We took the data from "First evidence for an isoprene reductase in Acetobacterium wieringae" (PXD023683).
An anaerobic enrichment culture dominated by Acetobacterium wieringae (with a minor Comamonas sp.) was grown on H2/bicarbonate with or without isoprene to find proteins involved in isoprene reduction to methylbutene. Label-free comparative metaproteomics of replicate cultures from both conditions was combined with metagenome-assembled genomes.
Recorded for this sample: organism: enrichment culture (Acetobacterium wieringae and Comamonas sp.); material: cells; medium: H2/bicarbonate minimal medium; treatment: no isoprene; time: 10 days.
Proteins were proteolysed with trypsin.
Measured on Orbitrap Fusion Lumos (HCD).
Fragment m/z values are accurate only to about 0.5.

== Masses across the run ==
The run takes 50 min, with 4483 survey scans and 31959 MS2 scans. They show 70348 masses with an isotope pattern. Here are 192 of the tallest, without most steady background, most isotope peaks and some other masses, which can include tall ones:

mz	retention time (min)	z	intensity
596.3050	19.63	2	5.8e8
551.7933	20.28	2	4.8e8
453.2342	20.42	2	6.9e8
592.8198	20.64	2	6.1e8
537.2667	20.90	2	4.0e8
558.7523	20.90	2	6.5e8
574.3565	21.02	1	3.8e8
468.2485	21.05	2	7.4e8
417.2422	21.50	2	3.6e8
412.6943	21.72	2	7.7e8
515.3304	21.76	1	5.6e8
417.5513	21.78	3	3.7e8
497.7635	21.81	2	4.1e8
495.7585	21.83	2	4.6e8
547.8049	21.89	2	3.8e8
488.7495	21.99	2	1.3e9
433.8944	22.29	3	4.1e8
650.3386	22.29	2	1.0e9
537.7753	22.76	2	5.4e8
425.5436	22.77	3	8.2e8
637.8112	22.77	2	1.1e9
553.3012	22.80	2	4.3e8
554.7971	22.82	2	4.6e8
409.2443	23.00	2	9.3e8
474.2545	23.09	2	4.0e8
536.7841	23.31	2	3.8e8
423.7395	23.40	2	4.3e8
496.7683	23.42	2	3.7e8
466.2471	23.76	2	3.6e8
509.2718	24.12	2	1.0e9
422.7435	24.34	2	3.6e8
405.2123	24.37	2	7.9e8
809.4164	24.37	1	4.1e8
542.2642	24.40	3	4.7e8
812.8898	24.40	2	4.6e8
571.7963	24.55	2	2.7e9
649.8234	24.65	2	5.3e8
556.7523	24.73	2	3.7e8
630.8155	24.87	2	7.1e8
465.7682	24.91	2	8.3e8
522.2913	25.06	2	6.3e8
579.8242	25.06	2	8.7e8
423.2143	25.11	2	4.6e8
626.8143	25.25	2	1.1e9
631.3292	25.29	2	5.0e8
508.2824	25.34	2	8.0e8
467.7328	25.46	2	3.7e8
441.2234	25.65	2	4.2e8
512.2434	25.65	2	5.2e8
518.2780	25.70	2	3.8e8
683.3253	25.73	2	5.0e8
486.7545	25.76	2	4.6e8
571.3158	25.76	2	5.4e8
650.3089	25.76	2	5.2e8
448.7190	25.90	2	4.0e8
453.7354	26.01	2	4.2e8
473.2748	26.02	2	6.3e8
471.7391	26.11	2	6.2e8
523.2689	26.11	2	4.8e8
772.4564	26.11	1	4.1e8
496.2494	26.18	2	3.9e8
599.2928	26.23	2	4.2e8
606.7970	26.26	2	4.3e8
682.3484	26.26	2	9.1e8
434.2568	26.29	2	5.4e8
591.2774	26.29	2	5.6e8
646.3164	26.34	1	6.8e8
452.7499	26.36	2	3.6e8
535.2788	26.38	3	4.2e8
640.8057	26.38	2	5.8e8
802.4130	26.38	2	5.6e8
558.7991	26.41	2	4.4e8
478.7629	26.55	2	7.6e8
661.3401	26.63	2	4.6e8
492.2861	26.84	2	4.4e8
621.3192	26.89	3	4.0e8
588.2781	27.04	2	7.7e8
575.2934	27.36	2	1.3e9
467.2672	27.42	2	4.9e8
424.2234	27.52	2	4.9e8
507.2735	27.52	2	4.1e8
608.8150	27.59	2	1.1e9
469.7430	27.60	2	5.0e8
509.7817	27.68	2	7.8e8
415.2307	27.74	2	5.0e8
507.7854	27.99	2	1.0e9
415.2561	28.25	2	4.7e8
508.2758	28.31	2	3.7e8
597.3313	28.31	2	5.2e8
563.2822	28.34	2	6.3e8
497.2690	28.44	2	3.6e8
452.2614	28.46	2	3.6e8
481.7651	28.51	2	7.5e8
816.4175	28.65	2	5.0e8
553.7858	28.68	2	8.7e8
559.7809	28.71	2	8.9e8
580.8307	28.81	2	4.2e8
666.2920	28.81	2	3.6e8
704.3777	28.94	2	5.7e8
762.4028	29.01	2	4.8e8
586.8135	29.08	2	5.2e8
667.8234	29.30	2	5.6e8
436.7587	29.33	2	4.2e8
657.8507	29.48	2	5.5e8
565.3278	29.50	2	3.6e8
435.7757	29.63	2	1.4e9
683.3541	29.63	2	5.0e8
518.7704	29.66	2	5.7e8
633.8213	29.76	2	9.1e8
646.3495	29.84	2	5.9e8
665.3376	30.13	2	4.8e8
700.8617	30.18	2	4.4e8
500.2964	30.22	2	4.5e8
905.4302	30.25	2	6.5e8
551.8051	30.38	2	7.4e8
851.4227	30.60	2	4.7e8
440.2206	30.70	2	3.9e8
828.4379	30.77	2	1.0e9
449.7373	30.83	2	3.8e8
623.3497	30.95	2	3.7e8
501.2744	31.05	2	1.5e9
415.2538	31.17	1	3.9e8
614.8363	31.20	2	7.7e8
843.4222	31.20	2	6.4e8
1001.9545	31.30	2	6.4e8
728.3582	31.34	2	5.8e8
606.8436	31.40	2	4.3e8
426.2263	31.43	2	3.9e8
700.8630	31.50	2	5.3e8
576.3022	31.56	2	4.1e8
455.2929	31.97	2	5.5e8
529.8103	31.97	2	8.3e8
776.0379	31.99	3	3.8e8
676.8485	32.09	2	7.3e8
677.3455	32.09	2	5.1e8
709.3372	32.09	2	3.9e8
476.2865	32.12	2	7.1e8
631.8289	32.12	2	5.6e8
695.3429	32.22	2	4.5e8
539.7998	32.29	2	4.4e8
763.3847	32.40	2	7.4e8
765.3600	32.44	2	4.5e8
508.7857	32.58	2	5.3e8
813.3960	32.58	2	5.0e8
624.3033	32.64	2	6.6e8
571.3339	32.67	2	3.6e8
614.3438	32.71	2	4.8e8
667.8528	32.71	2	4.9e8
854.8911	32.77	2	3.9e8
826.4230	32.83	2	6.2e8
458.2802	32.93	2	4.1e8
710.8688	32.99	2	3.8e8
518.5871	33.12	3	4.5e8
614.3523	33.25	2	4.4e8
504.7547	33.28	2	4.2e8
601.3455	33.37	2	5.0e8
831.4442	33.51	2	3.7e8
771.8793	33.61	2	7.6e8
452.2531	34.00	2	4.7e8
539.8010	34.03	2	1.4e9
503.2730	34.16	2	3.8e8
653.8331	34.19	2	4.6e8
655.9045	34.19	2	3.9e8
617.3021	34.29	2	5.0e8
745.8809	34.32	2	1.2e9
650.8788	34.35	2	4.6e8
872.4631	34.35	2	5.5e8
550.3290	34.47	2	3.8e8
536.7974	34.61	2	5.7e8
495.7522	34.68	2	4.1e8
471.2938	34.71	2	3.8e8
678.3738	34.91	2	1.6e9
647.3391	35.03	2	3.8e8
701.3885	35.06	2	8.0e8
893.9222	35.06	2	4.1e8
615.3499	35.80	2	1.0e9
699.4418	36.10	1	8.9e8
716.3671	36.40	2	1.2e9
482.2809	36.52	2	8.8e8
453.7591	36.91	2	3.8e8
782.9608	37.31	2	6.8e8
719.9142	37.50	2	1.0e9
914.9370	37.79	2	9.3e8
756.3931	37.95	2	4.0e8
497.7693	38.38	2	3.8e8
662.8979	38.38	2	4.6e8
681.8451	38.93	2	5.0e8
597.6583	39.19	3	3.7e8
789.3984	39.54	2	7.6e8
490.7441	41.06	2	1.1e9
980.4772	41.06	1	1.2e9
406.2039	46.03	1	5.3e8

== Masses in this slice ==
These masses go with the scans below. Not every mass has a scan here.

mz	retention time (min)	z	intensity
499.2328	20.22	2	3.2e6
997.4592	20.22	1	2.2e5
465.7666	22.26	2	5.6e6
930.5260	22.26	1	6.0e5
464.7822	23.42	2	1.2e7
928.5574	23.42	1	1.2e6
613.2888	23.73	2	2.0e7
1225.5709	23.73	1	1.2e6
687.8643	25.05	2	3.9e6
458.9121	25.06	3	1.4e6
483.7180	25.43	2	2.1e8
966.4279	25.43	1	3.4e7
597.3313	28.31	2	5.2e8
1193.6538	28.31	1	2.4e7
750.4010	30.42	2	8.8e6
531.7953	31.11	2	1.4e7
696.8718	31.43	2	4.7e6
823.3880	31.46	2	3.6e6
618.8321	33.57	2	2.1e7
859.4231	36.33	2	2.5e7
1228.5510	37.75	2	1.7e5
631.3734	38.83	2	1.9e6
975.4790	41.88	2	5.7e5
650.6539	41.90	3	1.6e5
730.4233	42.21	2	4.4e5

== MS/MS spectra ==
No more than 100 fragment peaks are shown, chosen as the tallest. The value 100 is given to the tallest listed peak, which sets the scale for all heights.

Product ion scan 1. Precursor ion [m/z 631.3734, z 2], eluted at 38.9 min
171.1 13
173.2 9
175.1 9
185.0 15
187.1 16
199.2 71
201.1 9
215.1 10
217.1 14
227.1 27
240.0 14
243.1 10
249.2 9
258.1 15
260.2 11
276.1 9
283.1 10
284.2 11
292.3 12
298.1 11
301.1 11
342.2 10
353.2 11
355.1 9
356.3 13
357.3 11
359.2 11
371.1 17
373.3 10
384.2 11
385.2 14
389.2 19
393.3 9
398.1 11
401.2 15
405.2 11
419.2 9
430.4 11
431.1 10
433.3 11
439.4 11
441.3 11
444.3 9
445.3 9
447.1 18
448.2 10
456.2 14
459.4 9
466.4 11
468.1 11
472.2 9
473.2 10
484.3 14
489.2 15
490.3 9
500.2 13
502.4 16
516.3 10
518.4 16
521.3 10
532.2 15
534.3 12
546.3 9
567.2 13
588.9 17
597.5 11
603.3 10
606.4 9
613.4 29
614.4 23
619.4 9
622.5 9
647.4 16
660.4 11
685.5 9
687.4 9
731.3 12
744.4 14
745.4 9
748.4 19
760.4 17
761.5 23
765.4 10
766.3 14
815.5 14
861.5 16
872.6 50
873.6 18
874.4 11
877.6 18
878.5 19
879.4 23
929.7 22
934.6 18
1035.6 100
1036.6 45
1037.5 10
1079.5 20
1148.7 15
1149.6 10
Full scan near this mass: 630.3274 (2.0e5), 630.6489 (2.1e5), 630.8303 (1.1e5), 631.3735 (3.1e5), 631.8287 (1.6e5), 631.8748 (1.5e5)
Ions assigned: 276.1 = y2 +EK; 389.2 = y3 +I; 502.4 = y4 +L; 744.4 = y6 +LE; 815.5 = y7 +A; 872.6 = y8 +G; 1035.6 = y9 +Y; 1148.7 = y10 +I; 227.1 = b2 +II; 518.4 = b5 +YGA; 760.4 = b7 +LE; 484.3 = y4-H2O; 199.2 = a2; 613.4 = b6-H2O or y5-H2O; 622.5 = parent-H2O^2; 1036.6 = y9 M+1; 1149.6 = y10 M+1
Proposed sequence: IIYGALELIEK (99%)

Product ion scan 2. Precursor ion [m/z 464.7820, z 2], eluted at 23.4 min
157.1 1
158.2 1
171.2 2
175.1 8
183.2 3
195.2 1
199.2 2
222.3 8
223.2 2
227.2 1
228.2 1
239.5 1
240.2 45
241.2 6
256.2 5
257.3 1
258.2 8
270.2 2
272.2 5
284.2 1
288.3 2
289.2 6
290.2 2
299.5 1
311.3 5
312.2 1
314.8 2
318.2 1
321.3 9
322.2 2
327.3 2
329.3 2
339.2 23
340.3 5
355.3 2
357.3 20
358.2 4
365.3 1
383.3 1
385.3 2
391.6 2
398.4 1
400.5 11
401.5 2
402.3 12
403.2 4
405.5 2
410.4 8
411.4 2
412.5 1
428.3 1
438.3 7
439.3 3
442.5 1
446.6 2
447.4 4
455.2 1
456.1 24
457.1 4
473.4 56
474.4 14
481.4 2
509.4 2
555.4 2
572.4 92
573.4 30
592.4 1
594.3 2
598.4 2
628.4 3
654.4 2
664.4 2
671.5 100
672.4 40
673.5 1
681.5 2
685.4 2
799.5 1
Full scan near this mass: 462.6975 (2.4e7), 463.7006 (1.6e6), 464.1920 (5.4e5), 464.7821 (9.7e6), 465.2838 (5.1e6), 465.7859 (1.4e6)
Ions assigned: 175.1 = y1 +R; 289.2 = y2 +N; 402.3 = y3 +I; 473.4 = y4 +A; 572.4 = y5 +V; 671.5 = y6 +V; 400.5 = y7^2 +K; 258.2 = b2 +EK; 357.3 = b3 +V; 272.2 = y2-NH3; 555.4 = y5-NH3; 654.4 = y6-NH3; 240.2 = b2-H2O; 339.2 = b3-H2O; 438.3 = b4-H2O; 509.4 = b5-H2O; 456.1 = parent-H2O^2; 358.2 = b3 M+1; 403.2 = y3 M+1; 474.4 = y4 M+1; 573.4 = y5 M+1; 672.4 = y6 M+1
Proposed sequence: EKVVAINR (99%)

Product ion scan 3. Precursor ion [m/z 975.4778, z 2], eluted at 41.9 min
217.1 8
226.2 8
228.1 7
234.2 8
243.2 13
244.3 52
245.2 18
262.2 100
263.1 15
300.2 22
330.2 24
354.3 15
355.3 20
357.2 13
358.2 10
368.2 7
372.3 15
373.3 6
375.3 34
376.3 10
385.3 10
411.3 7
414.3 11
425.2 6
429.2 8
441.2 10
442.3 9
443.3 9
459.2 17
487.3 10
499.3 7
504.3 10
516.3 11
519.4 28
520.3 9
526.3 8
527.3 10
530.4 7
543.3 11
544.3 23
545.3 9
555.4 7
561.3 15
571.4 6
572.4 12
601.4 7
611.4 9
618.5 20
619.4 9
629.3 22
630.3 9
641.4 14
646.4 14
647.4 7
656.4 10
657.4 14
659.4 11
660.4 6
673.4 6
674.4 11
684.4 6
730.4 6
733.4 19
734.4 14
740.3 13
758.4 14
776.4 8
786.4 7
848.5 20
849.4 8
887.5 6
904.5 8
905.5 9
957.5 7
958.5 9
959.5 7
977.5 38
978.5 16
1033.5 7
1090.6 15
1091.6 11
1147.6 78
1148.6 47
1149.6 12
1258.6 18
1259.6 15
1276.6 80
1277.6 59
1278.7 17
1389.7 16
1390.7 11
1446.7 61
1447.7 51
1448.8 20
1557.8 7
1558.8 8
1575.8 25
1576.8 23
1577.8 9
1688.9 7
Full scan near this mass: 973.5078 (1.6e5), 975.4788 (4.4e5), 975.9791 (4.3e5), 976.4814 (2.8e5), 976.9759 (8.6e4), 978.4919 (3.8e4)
Ions assigned: 244.3 = y2 +PK; 372.3 = y3 +Q; 519.4 = y4 +F; 618.5 = y5 +V; 733.4 = y6 +D; 848.5 = y7 +D; 977.5 = y8 +E; 1090.6 = y9 +L; 1147.6 = y10 +G; 1276.6 = y11 +E; 1389.7 = y12 +I; 1446.7 = y13 +G; 1575.8 = y14 +E; 262.2 = b2 +FN; 375.3 = b3 +L; 504.3 = b4 +E; 561.3 = b5 +G; 674.4 = b6 +I; 226.2 = y2-H2O; 354.3 = y3-H2O; 355.3 = y3-NH3; 601.4 = y5-NH3; 1258.6 = y11-H2O; 1557.8 = y14-H2O; 1558.8 = y14-NH3; 357.2 = b3-H2O; 487.3 = b4-NH3; 543.3 = b5-H2O; 544.3 = b5-NH3; 656.4 = b6-H2O; 657.4 = b6-NH3; 786.4 = b7-NH3; 234.2 = a2; 646.4 = a6; 376.3 = b3 M+1; 520.3 = y4 M+1; 545.3 = b5-NH3 M+1; 619.4 = y5 M+1; 849.4 = y7 M+1; 978.5 = y8 M+1; 1091.6 = y9 M+1; 1148.6 = y10 M+1; 1259.6 = y11-H2O M+1; 1277.6 = y11 M+1; 1390.7 = y12 M+1; 1447.7 = y13 M+1; 1576.8 = y14 M+1
Proposed sequence: FNLEGIEGLEDDVFQPK (99%)

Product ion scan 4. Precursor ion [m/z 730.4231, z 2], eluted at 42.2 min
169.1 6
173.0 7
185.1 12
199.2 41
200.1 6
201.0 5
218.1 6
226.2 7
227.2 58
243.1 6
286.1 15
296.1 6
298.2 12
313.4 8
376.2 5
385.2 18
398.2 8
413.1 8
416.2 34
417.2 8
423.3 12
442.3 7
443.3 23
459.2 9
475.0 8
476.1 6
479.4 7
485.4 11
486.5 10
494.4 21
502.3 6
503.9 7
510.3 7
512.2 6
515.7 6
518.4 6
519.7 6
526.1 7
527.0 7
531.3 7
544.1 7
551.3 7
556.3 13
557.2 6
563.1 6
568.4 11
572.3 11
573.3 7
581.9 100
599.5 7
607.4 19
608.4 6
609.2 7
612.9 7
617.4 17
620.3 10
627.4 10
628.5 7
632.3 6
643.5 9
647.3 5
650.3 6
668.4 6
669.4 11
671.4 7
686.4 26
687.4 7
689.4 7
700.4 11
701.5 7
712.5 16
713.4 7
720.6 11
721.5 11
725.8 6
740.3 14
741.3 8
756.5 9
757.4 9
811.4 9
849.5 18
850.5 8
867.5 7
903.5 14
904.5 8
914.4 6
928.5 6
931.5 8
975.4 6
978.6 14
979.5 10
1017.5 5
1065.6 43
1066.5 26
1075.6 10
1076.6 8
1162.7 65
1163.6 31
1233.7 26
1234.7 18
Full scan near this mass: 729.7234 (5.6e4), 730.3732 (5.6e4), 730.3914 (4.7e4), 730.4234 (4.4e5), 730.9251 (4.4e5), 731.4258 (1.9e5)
Ions assigned: 423.3 = y3 +YLK; 494.4 = y4 +A; 607.4 = y5 +L; 720.6 = y6 +I; 849.5 = y7 +E; 978.6 = y8 +E; 1065.6 = y9 +S; 1162.7 = y10 +P; 581.9 = y10^2; 1233.7 = y11 +A; 617.4 = y11^2; 227.2 = b2 +LL; 298.2 = b3 +A; 740.3 = b7; 416.2 = y7-H2O^2; 199.2 = a2; 721.5 = parent-H2O^2; 608.4 = y5 M+1; 741.3 = b7 M+1; 850.5 = y7 M+1; 979.5 = y8 M+1; 1066.5 = y9 M+1; 1163.6 = y10 M+1; 1234.7 = y11 M+1
Proposed sequence: LLAPSEEILAYLK (99%)

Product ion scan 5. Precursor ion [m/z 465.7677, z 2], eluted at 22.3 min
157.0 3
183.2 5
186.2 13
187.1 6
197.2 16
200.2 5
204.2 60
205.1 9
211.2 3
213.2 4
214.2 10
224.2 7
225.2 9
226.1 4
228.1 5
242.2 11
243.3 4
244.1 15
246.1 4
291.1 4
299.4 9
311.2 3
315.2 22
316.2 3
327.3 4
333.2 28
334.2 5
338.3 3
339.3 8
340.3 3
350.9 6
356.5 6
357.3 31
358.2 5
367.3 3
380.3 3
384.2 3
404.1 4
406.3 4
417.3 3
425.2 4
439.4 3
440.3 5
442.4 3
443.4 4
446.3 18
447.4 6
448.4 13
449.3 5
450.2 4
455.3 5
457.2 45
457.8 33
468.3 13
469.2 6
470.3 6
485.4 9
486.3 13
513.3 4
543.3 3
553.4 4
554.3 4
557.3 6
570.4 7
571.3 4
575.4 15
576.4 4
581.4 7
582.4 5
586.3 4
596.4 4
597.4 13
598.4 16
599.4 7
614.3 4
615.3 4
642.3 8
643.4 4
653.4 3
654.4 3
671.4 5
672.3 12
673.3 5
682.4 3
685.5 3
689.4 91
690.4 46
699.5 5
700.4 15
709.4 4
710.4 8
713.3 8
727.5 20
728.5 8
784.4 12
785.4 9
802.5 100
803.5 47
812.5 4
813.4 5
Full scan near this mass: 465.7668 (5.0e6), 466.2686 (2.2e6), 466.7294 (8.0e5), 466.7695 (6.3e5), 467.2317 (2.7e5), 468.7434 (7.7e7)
Ions assigned: 204.2 = y2 +GK; 333.2 = y3 +E; 446.3 = y4 +I; 575.4 = y5 +E; 689.4 = y6 +N; 802.5 = y7 +L; 242.2 = b2 +KL; 485.4 = b4 +NE; 598.4 = b5 +I; 727.5 = b6 +E; 784.4 = b7 +G; 186.2 = y2-H2O; 315.2 = y3-H2O; 671.4 = y6-H2O; 672.3 = y6-NH3; 224.2 = b2-H2O; 225.2 = b2-NH3; 338.3 = b3-H2O; 339.3 = b3-NH3; 468.3 = b4-NH3; 581.4 = b5-NH3; 709.4 = b6-H2O; 710.4 = b6-NH3; 214.2 = a2; 457.2 = parent-H2O^2; 447.4 = y4 M+1; 576.4 = y5 M+1; 599.4 = b5 M+1; 673.3 = y6-NH3 M+1; 690.4 = y6 M+1; 728.5 = b6 M+1; 803.5 = y7 M+1
Proposed sequence: KLNEIEGK (99%)

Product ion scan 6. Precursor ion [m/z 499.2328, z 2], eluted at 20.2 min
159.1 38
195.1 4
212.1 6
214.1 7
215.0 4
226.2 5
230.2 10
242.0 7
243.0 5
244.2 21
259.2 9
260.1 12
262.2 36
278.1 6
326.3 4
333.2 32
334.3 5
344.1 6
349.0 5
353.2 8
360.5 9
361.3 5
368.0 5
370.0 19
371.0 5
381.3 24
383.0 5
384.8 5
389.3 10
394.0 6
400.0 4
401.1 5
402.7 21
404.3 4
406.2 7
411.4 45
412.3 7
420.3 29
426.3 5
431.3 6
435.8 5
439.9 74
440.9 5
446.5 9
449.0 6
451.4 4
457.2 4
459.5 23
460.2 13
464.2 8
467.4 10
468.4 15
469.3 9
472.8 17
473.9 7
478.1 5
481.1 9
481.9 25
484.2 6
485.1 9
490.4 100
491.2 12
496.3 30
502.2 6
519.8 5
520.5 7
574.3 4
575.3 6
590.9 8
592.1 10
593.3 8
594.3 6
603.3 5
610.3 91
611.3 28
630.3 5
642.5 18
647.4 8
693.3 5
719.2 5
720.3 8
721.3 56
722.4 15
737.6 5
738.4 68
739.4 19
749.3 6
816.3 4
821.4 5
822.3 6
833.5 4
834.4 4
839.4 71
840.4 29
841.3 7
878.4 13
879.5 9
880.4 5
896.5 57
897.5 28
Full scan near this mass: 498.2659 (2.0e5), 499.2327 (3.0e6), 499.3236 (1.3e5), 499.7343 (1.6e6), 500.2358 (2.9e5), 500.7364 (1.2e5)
Ions assigned: 262.2 = y2 +DK; 333.2 = y3 +A; 496.3 = y4 +Y; 610.3 = y5 +N; 738.4 = y6 +Q; 370.0 = y6^2; 839.4 = y7 +T; 420.3 = y7^2; 896.5 = y8 +G; 159.1 = b2 +TG; 260.1 = b3 +T; 502.2 = b5 +QN; 244.2 = y2-H2O; 720.3 = y6-H2O; 721.3 = y6-NH3; 821.4 = y7-H2O; 878.4 = y8-H2O; 242.0 = b3-H2O; 484.2 = b5-H2O; 485.1 = b5-NH3; 647.4 = b6-H2O; 834.4 = b8-NH3; 490.4 = parent-H2O^2; 611.3 = y5 M+1; 722.4 = y6-NH3 M+1; 739.4 = y6 M+1; 840.4 = y7 M+1; 897.5 = y8 M+1
Proposed sequence: TGTQNYADK (99%)

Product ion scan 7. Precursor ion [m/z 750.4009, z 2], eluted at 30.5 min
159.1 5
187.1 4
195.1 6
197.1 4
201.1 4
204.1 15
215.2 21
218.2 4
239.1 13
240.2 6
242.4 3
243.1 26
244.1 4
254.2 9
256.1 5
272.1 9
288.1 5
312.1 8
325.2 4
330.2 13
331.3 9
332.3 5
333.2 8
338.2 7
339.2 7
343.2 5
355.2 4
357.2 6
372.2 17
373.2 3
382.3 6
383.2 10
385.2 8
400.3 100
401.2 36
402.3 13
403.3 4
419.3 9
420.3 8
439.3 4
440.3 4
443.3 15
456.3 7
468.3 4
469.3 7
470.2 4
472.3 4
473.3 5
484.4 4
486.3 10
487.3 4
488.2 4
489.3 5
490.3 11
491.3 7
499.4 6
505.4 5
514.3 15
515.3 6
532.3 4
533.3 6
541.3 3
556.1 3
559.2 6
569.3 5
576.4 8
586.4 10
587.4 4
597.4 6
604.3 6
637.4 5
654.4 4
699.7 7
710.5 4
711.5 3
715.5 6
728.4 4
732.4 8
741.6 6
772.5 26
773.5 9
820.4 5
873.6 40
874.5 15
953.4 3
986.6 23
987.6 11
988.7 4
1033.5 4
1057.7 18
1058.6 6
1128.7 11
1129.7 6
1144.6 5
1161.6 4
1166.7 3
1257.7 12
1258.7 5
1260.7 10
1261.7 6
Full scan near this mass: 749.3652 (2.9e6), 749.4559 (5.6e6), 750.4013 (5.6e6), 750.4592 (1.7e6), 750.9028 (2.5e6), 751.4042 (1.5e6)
Ions assigned: 204.1 = y2 +GK; 400.3 = y4 +PV; 499.4 = y5 +V; 586.4 = y6 +S; 715.5 = y7 +E; 772.5 = y8 +G; 873.6 = y9 +T; 986.6 = y10 +L; 1057.7 = y11 +A; 1128.7 = y12 +A; 1257.7 = y13 +E; 243.1 = b2 +IE; 372.2 = b3 +E; 443.3 = b4 +A; 514.3 = b5 +A; 728.4 = b7 +LT; 382.3 = y4-H2O; 710.5 = b7-H2O; 215.2 = a2; 486.3 = a5; 373.2 = b3 M+1; 401.2 = y4 M+1; 515.3 = b5 M+1; 587.4 = y6 M+1; 773.5 = y8 M+1; 874.5 = y9 M+1; 987.6 = y10 M+1; 1058.6 = y11 M+1; 1129.7 = y12 M+1; 1258.7 = y13 M+1
Proposed sequence: IEEAALTGESVPVGK (99%)

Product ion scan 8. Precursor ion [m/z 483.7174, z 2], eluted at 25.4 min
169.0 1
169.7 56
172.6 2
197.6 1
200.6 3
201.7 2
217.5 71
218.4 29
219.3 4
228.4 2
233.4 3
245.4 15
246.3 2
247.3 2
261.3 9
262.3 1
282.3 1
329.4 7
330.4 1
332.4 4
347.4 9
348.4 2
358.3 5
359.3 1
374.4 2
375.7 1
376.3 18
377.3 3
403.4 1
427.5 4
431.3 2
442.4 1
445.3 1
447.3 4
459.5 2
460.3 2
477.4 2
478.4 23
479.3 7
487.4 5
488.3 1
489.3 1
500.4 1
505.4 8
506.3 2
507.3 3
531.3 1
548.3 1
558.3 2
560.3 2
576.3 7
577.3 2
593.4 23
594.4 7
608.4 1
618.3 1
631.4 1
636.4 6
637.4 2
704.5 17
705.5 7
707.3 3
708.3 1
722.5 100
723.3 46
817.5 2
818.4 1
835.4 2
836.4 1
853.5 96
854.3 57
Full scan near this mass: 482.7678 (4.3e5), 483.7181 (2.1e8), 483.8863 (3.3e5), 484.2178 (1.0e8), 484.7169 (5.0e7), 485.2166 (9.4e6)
Ions assigned: 218.4 = y2 +AK; 347.4 = y3 +E; 478.4 = y4 +M; 593.4 = y5 +D; 722.5 = y6 +E; 853.5 = y7 +M; 245.4 = b2 +IM; 329.4 = y3-H2O; 460.3 = y4-H2O; 576.3 = y5-NH3; 704.5 = y6-H2O; 835.4 = y7-H2O; 479.3 = y4 M+1; 577.3 = y5-NH3 M+1; 594.4 = y5 M+1; 723.3 = y6 M+1; 836.4 = y7-H2O M+1; 854.3 = y7 M+1
Proposed sequence: IMEDMEAK (99%)

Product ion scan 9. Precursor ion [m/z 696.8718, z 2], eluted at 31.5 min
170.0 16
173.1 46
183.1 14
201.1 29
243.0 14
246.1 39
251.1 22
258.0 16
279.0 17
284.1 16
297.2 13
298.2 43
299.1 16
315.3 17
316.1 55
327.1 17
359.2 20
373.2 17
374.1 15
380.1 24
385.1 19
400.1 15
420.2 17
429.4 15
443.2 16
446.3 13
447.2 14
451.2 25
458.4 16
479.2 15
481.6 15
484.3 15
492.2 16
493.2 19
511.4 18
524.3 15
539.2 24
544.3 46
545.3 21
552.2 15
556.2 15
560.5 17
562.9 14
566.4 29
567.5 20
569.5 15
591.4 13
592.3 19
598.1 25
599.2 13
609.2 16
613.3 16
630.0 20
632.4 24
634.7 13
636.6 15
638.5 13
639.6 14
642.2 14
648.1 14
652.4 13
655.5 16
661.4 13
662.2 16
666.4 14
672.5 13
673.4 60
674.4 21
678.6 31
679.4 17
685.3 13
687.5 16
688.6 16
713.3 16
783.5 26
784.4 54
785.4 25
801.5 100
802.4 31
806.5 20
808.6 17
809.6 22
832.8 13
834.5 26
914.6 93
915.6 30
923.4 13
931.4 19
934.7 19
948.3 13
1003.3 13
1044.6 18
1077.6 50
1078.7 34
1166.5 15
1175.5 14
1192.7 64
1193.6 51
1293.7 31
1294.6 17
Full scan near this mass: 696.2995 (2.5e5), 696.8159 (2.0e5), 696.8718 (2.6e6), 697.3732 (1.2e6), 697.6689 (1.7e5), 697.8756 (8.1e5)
Ions assigned: 246.1 = y2 +VK; 359.2 = y3 +I; 544.3 = y5 +GQ; 673.4 = y6 +E; 801.5 = y7 +Q; 914.6 = y8 +L; 1077.6 = y9 +Y; 1192.7 = y10 +D; 1293.7 = y11 +T; 201.1 = b2 +VT; 316.1 = b3 +D; 479.2 = b4 +Y; 592.3 = b5 +L; 783.5 = y7-H2O; 784.4 = y7-NH3; 183.1 = b2-H2O; 298.2 = b3-H2O; 173.1 = a2; 451.2 = a4; 545.3 = y5 M+1; 674.4 = y6 M+1; 785.4 = y7-NH3 M+1; 802.4 = y7 M+1; 915.6 = y8 M+1; 1078.7 = y9 M+1; 1193.6 = y10 M+1; 1294.6 = y11 M+1
Proposed sequence: VTDYLQEGQIVK (99%)

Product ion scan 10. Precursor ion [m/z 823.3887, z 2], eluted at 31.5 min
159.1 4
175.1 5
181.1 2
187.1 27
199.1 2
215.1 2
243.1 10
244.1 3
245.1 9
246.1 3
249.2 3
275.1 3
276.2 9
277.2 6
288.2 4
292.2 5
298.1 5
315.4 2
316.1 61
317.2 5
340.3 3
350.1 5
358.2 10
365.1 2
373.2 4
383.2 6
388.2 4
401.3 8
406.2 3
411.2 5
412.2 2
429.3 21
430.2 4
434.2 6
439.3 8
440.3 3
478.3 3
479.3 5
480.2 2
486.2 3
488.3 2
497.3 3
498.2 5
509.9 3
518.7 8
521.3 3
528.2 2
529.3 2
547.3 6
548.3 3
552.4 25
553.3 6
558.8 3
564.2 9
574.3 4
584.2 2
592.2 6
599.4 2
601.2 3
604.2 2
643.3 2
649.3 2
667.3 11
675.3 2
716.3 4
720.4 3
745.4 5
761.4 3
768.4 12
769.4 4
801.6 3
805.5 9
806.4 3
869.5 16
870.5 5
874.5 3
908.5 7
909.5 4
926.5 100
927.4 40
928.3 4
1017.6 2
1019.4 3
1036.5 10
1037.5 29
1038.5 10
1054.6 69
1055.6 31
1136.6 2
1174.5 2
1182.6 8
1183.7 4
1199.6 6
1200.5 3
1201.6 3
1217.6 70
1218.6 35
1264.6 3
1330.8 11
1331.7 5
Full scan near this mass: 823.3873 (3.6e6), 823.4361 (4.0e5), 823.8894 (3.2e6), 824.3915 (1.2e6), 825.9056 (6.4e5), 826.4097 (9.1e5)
Ions assigned: 175.1 = y1 +R; 276.2 = y2 +T; 439.3 = y3 +Y; 552.4 = y4 +L; 667.3 = y5 +D; 768.4 = y6 +T; 869.5 = y7 +T; 926.5 = y8 +G; 1054.6 = y9 +Q; 1217.6 = y10 +Y; 1330.8 = y11 +L; 187.1 = b2 +AD; 316.1 = b3 +E; 429.3 = b4 +L; 592.2 = b5 +Y; 720.4 = b6 +Q; 908.5 = y8-H2O; 1036.5 = y9-H2O; 1037.5 = y9-NH3; 518.7 = y9-H2O^2; 1199.6 = y10-H2O; 298.1 = b3-H2O; 411.2 = b4-H2O; 574.3 = b5-H2O; 159.1 = a2; 288.2 = a3; 401.3 = a4; 564.2 = a5; 430.2 = b4 M+1; 440.3 = y3 M+1; 553.3 = y4 M+1; 769.4 = y6 M+1; 870.5 = y7 M+1; 927.4 = y8 M+1; 1038.5 = y9-NH3 M+1; 1055.6 = y9 M+1; 1218.6 = y10 M+1; 1331.7 = y11 M+1
Proposed sequence: ADELYQGTTDLYTR (99%)

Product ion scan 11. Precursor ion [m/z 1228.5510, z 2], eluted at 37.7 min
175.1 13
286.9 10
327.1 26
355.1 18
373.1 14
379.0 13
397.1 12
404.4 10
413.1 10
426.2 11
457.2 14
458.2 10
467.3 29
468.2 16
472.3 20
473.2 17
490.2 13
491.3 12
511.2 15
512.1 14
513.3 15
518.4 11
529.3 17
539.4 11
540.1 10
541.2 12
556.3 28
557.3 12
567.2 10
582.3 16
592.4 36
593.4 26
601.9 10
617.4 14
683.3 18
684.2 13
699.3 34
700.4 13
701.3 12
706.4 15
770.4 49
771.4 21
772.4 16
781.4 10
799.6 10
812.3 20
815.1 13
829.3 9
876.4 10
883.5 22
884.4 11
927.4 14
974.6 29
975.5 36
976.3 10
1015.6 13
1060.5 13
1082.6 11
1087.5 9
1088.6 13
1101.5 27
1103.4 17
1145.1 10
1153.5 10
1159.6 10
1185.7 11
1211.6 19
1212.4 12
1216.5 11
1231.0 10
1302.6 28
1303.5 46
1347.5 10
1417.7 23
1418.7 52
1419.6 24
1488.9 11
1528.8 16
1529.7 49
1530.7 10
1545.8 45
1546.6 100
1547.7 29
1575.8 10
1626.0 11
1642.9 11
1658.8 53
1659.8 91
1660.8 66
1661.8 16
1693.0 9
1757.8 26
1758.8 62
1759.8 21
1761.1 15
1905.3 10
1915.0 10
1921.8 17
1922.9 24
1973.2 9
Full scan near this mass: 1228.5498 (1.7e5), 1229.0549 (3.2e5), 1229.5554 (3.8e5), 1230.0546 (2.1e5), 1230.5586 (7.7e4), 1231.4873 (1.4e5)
Ions assigned: 175.1 = y1 +R; 467.3 = y3 +YE; 582.3 = y4 +D; 683.3 = y5 +T; 770.4 = y6 +S; 883.5 = y7 +L; 1101.5 = y9 +SM; 1302.6 = y11 +NS; 1417.7 = y12 +D; 1545.8 = y13 +Q; 1658.8 = y14 +I; 1757.8 = y15 +V; 699.3 = b6; 518.4 = b5-H2O; 700.4 = b6 M+1; 771.4 = y6 M+1; 884.4 = y7 M+1
Proposed sequence: DGLSYYVIQDNSSMLSTDYER (99%)

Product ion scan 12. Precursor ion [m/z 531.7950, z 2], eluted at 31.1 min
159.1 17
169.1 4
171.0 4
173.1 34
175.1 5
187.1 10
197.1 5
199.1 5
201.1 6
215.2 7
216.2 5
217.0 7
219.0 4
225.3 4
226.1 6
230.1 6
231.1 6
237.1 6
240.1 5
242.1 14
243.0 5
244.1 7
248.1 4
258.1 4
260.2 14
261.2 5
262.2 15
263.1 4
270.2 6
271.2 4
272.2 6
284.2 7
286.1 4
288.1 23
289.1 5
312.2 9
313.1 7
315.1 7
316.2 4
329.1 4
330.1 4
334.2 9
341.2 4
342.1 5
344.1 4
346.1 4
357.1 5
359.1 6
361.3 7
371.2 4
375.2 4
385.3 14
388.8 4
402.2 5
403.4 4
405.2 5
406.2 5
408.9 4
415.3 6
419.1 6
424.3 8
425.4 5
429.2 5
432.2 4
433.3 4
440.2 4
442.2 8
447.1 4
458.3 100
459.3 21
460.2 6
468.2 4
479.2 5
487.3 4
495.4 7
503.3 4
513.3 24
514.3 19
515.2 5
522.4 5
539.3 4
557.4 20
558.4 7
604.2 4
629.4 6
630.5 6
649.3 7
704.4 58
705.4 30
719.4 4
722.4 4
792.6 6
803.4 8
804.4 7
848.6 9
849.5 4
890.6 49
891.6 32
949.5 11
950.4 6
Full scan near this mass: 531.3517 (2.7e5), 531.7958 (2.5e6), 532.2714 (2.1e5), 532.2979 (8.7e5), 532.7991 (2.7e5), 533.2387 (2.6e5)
Ions assigned: 262.2 = y2 +DK; 361.3 = y3 +V; 458.3 = y4 +P; 557.4 = y5 +V; 704.4 = y6 +F; 803.4 = y7 +V; 890.6 = y8 +S; 173.1 = b2 +TA; 260.2 = b3 +S; 244.1 = y2-H2O; 440.2 = y4-H2O; 242.1 = b3-H2O; 341.2 = b4-H2O; 459.3 = y4 M+1; 558.4 = y5 M+1; 705.4 = y6 M+1; 891.6 = y8 M+1
Proposed sequence: TASVFVPVDK (99%)

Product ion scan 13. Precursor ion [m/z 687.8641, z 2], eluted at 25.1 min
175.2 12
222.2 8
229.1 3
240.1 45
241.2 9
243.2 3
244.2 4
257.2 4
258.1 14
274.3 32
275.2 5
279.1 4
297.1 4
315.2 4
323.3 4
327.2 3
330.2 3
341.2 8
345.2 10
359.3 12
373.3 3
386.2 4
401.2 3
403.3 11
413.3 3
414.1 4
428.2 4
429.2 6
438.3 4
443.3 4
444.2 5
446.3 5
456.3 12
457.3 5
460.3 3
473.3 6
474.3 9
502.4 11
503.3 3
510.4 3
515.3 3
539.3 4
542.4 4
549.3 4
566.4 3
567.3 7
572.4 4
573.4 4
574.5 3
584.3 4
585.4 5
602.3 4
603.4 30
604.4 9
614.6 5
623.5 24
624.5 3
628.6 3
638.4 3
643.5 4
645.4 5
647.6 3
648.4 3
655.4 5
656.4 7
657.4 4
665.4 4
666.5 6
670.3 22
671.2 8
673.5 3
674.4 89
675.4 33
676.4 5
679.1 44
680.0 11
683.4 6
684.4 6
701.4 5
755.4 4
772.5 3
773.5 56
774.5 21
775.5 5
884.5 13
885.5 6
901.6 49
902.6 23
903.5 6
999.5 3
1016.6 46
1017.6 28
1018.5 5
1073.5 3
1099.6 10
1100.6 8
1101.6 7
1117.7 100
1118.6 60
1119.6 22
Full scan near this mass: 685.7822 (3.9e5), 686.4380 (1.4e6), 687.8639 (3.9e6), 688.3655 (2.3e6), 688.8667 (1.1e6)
Ions assigned: 175.2 = y1 +R; 274.3 = y2 +V; 403.3 = y3 +E; 502.4 = y4 +V; 603.4 = y5 +T; 674.4 = y6 +A; 773.5 = y7 +V; 901.6 = y8 +Q; 1016.6 = y9 +D; 1117.7 = y10 +T; 623.5 = y11^2 +K; 258.1 = b2 +EK; 359.3 = b3 +T; 474.3 = b4 +D; 602.3 = b5 +Q; 701.4 = b6 +V; 772.5 = b7 +A; 257.2 = y2-NH3; 386.2 = y3-NH3; 656.4 = y6-H2O; 884.5 = y8-NH3; 999.5 = y9-NH3; 1099.6 = y10-H2O; 240.1 = b2-H2O; 341.2 = b3-H2O; 456.3 = b4-H2O; 584.3 = b5-H2O; 683.4 = b6-H2O; 446.3 = a4; 679.1 = parent-H2O^2; 503.3 = y4 M+1; 604.4 = y5 M+1; 675.4 = y6 M+1; 774.5 = y7 M+1; 885.5 = y8-NH3 M+1; 902.6 = y8 M+1; 1017.6 = y9 M+1; 1118.6 = y10 M+1
Proposed sequence: EKTDQVATVEVR (99%)

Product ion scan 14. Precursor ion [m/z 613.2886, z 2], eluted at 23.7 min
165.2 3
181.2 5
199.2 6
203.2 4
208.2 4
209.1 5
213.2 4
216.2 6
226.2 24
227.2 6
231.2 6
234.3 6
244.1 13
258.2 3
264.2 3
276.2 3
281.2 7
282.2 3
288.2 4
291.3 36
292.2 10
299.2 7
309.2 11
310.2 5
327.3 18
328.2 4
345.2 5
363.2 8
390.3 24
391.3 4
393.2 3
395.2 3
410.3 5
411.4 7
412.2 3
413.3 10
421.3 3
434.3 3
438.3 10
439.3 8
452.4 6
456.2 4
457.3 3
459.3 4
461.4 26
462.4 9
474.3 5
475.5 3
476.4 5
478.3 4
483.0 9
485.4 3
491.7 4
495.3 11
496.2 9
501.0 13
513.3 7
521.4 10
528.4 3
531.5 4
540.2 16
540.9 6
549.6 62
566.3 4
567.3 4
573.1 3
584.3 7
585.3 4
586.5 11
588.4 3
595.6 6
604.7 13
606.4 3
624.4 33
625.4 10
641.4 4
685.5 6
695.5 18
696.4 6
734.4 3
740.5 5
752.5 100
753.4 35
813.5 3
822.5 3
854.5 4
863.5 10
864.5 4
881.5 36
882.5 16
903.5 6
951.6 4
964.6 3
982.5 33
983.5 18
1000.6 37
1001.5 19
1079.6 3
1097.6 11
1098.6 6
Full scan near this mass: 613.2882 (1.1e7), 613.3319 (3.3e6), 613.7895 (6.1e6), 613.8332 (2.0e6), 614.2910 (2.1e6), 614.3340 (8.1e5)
Ions assigned: 234.3 = y2 +SK; 291.3 = y3 +G; 390.3 = y4 +V; 461.4 = y5 +A; 624.4 = y6 +Y; 695.5 = y7 +A; 752.5 = y8 +G; 881.5 = y9 +E; 982.5 = y10 +T; 244.1 = b2 +EN; 345.2 = b3 +T; 474.3 = b4 +E; 606.4 = y6-H2O; 734.4 = y8-H2O; 863.5 = y9-H2O; 483.0 = y10-H2O^2; 226.2 = b2-H2O; 327.3 = b3-H2O; 456.2 = b4-H2O; 513.3 = b5-H2O; 584.3 = b6-H2O; 391.3 = y4 M+1; 462.4 = y5 M+1; 625.4 = y6 M+1; 696.4 = y7 M+1; 753.4 = y8 M+1; 882.5 = y9 M+1; 983.5 = y10 M+1
Proposed sequence: ENTEGAYAVGSK (99%)

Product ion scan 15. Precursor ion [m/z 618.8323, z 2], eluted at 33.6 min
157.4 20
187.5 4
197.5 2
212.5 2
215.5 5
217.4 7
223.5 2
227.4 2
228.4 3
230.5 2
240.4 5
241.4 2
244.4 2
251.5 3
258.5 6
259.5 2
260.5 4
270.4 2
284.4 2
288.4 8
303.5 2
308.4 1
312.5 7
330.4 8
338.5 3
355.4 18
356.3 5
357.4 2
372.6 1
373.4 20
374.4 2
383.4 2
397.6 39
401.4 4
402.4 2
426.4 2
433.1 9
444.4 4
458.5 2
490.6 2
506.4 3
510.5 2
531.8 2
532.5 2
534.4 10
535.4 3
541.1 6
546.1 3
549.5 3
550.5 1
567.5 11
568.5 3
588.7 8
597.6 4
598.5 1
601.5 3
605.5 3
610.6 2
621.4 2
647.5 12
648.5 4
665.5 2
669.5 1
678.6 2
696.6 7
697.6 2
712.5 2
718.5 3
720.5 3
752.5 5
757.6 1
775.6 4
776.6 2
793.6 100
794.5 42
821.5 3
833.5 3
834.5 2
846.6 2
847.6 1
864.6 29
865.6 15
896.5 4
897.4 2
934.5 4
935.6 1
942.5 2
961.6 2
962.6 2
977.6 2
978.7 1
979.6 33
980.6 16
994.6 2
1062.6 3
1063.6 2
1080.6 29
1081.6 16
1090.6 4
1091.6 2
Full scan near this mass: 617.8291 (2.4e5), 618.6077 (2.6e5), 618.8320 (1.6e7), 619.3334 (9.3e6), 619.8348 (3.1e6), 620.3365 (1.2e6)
Ions assigned: 260.5 = y2 +IK; 567.5 = y5 +GLH; 696.6 = y6 +E; 793.6 = y7 +P; 864.6 = y8 +A; 433.1 = y8^2; 979.6 = y9 +D; 1080.6 = y10 +T; 157.4 = b1 +[+43.0058]-L; 258.5 = b2 +T; 373.4 = b3 +D; 444.4 = b4 +A; 1090.6 = b10; 775.6 = y7-H2O; 846.6 = y8-H2O; 961.6 = y9-H2O; 355.4 = b3-H2O; 426.4 = b4-H2O; 397.6 = y7^2 or y3; 356.3 = b3-H2O M+1; 374.4 = b3 M+1; 568.5 = y5 M+1; 697.6 = y6 M+1; 794.5 = y7 M+1; 865.6 = y8 M+1; 962.6 = y9-H2O M+1; 980.6 = y9 M+1; 1081.6 = y10 M+1; 1091.6 = b10 M+1
Proposed sequence: [+43.0058]-LTDAPEGLHIK (80%)

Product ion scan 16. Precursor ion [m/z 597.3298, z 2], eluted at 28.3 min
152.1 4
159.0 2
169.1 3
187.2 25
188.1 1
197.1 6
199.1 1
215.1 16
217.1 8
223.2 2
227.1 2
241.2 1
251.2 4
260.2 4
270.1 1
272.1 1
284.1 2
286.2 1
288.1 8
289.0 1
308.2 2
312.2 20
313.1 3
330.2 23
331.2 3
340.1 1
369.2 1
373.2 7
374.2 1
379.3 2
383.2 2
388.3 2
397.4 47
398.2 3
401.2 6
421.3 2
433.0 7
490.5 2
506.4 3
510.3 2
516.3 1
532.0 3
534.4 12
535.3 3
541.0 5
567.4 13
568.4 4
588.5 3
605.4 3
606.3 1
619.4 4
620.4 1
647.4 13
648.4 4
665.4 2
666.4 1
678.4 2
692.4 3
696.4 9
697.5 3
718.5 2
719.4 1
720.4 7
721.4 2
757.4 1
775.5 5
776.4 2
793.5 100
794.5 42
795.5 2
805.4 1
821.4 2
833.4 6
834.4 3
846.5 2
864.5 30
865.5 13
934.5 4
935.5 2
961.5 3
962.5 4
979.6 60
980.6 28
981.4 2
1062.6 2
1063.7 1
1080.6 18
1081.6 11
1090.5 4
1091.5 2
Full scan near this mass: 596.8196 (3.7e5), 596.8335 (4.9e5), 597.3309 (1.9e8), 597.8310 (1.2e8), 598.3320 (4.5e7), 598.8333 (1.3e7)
Ions assigned: 260.2 = y2 +IK; 397.4 = y3 +H; 567.4 = y5 +GL; 696.4 = y6 +E; 793.5 = y7 +P; 864.5 = y8 +A; 433.0 = y8^2; 979.6 = y9 +D; 1080.6 = y10 +T; 541.0 = y10^2; 215.1 = b2 +LT; 330.2 = b3 +D; 401.2 = b4 +A; 934.5 = b9; 678.4 = y6-H2O; 775.5 = y7-H2O; 846.5 = y8-H2O; 961.5 = y9-H2O; 962.5 = y9-NH3; 1062.6 = y10-H2O; 197.1 = b2-H2O; 312.2 = b3-H2O; 383.2 = b4-H2O; 187.2 = a2; 373.2 = a4; 588.5 = parent-H2O^2; 398.2 = y3 M+1; 568.4 = y5 M+1; 697.5 = y6 M+1; 794.5 = y7 M+1; 865.5 = y8 M+1; 935.5 = b9 M+1; 980.6 = y9 M+1; 1063.7 = y10-H2O M+1; 1081.6 = y10 M+1
Proposed sequence: LTDAPEGLHIK (99%)

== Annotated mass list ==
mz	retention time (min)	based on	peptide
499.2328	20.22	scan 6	TGTQNYADK
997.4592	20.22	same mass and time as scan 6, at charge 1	TGTQNYADK
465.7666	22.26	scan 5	KLNEIEGK
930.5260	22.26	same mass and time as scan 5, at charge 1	KLNEIEGK
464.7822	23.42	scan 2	EKVVAINR
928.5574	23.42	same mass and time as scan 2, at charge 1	EKVVAINR
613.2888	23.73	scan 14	ENTEGAYAVGSK
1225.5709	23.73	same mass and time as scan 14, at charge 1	ENTEGAYAVGSK
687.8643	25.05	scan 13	EKTDQVATVEVR
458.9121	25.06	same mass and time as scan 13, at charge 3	EKTDQVATVEVR
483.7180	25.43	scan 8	IMEDMEAK
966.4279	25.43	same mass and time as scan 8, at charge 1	IMEDMEAK
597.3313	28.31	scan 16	LTDAPEGLHIK
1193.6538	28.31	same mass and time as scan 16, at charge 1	LTDAPEGLHIK
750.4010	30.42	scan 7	IEEAALTGESVPVGK
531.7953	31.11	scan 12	TASVFVPVDK
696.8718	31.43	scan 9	VTDYLQEGQIVK
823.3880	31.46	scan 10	ADELYQGTTDLYTR
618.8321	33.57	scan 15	[+43.0058]-LTDAPEGLHIK (uncertain)
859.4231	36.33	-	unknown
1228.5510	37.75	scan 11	DGLSYYVIQDNSSMLSTDYER
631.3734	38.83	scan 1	IIYGALELIEK
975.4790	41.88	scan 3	FNLEGIEGLEDDVFQPK
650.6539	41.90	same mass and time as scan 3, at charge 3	FNLEGIEGLEDDVFQPK
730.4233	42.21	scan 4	LLAPSEEILAYLK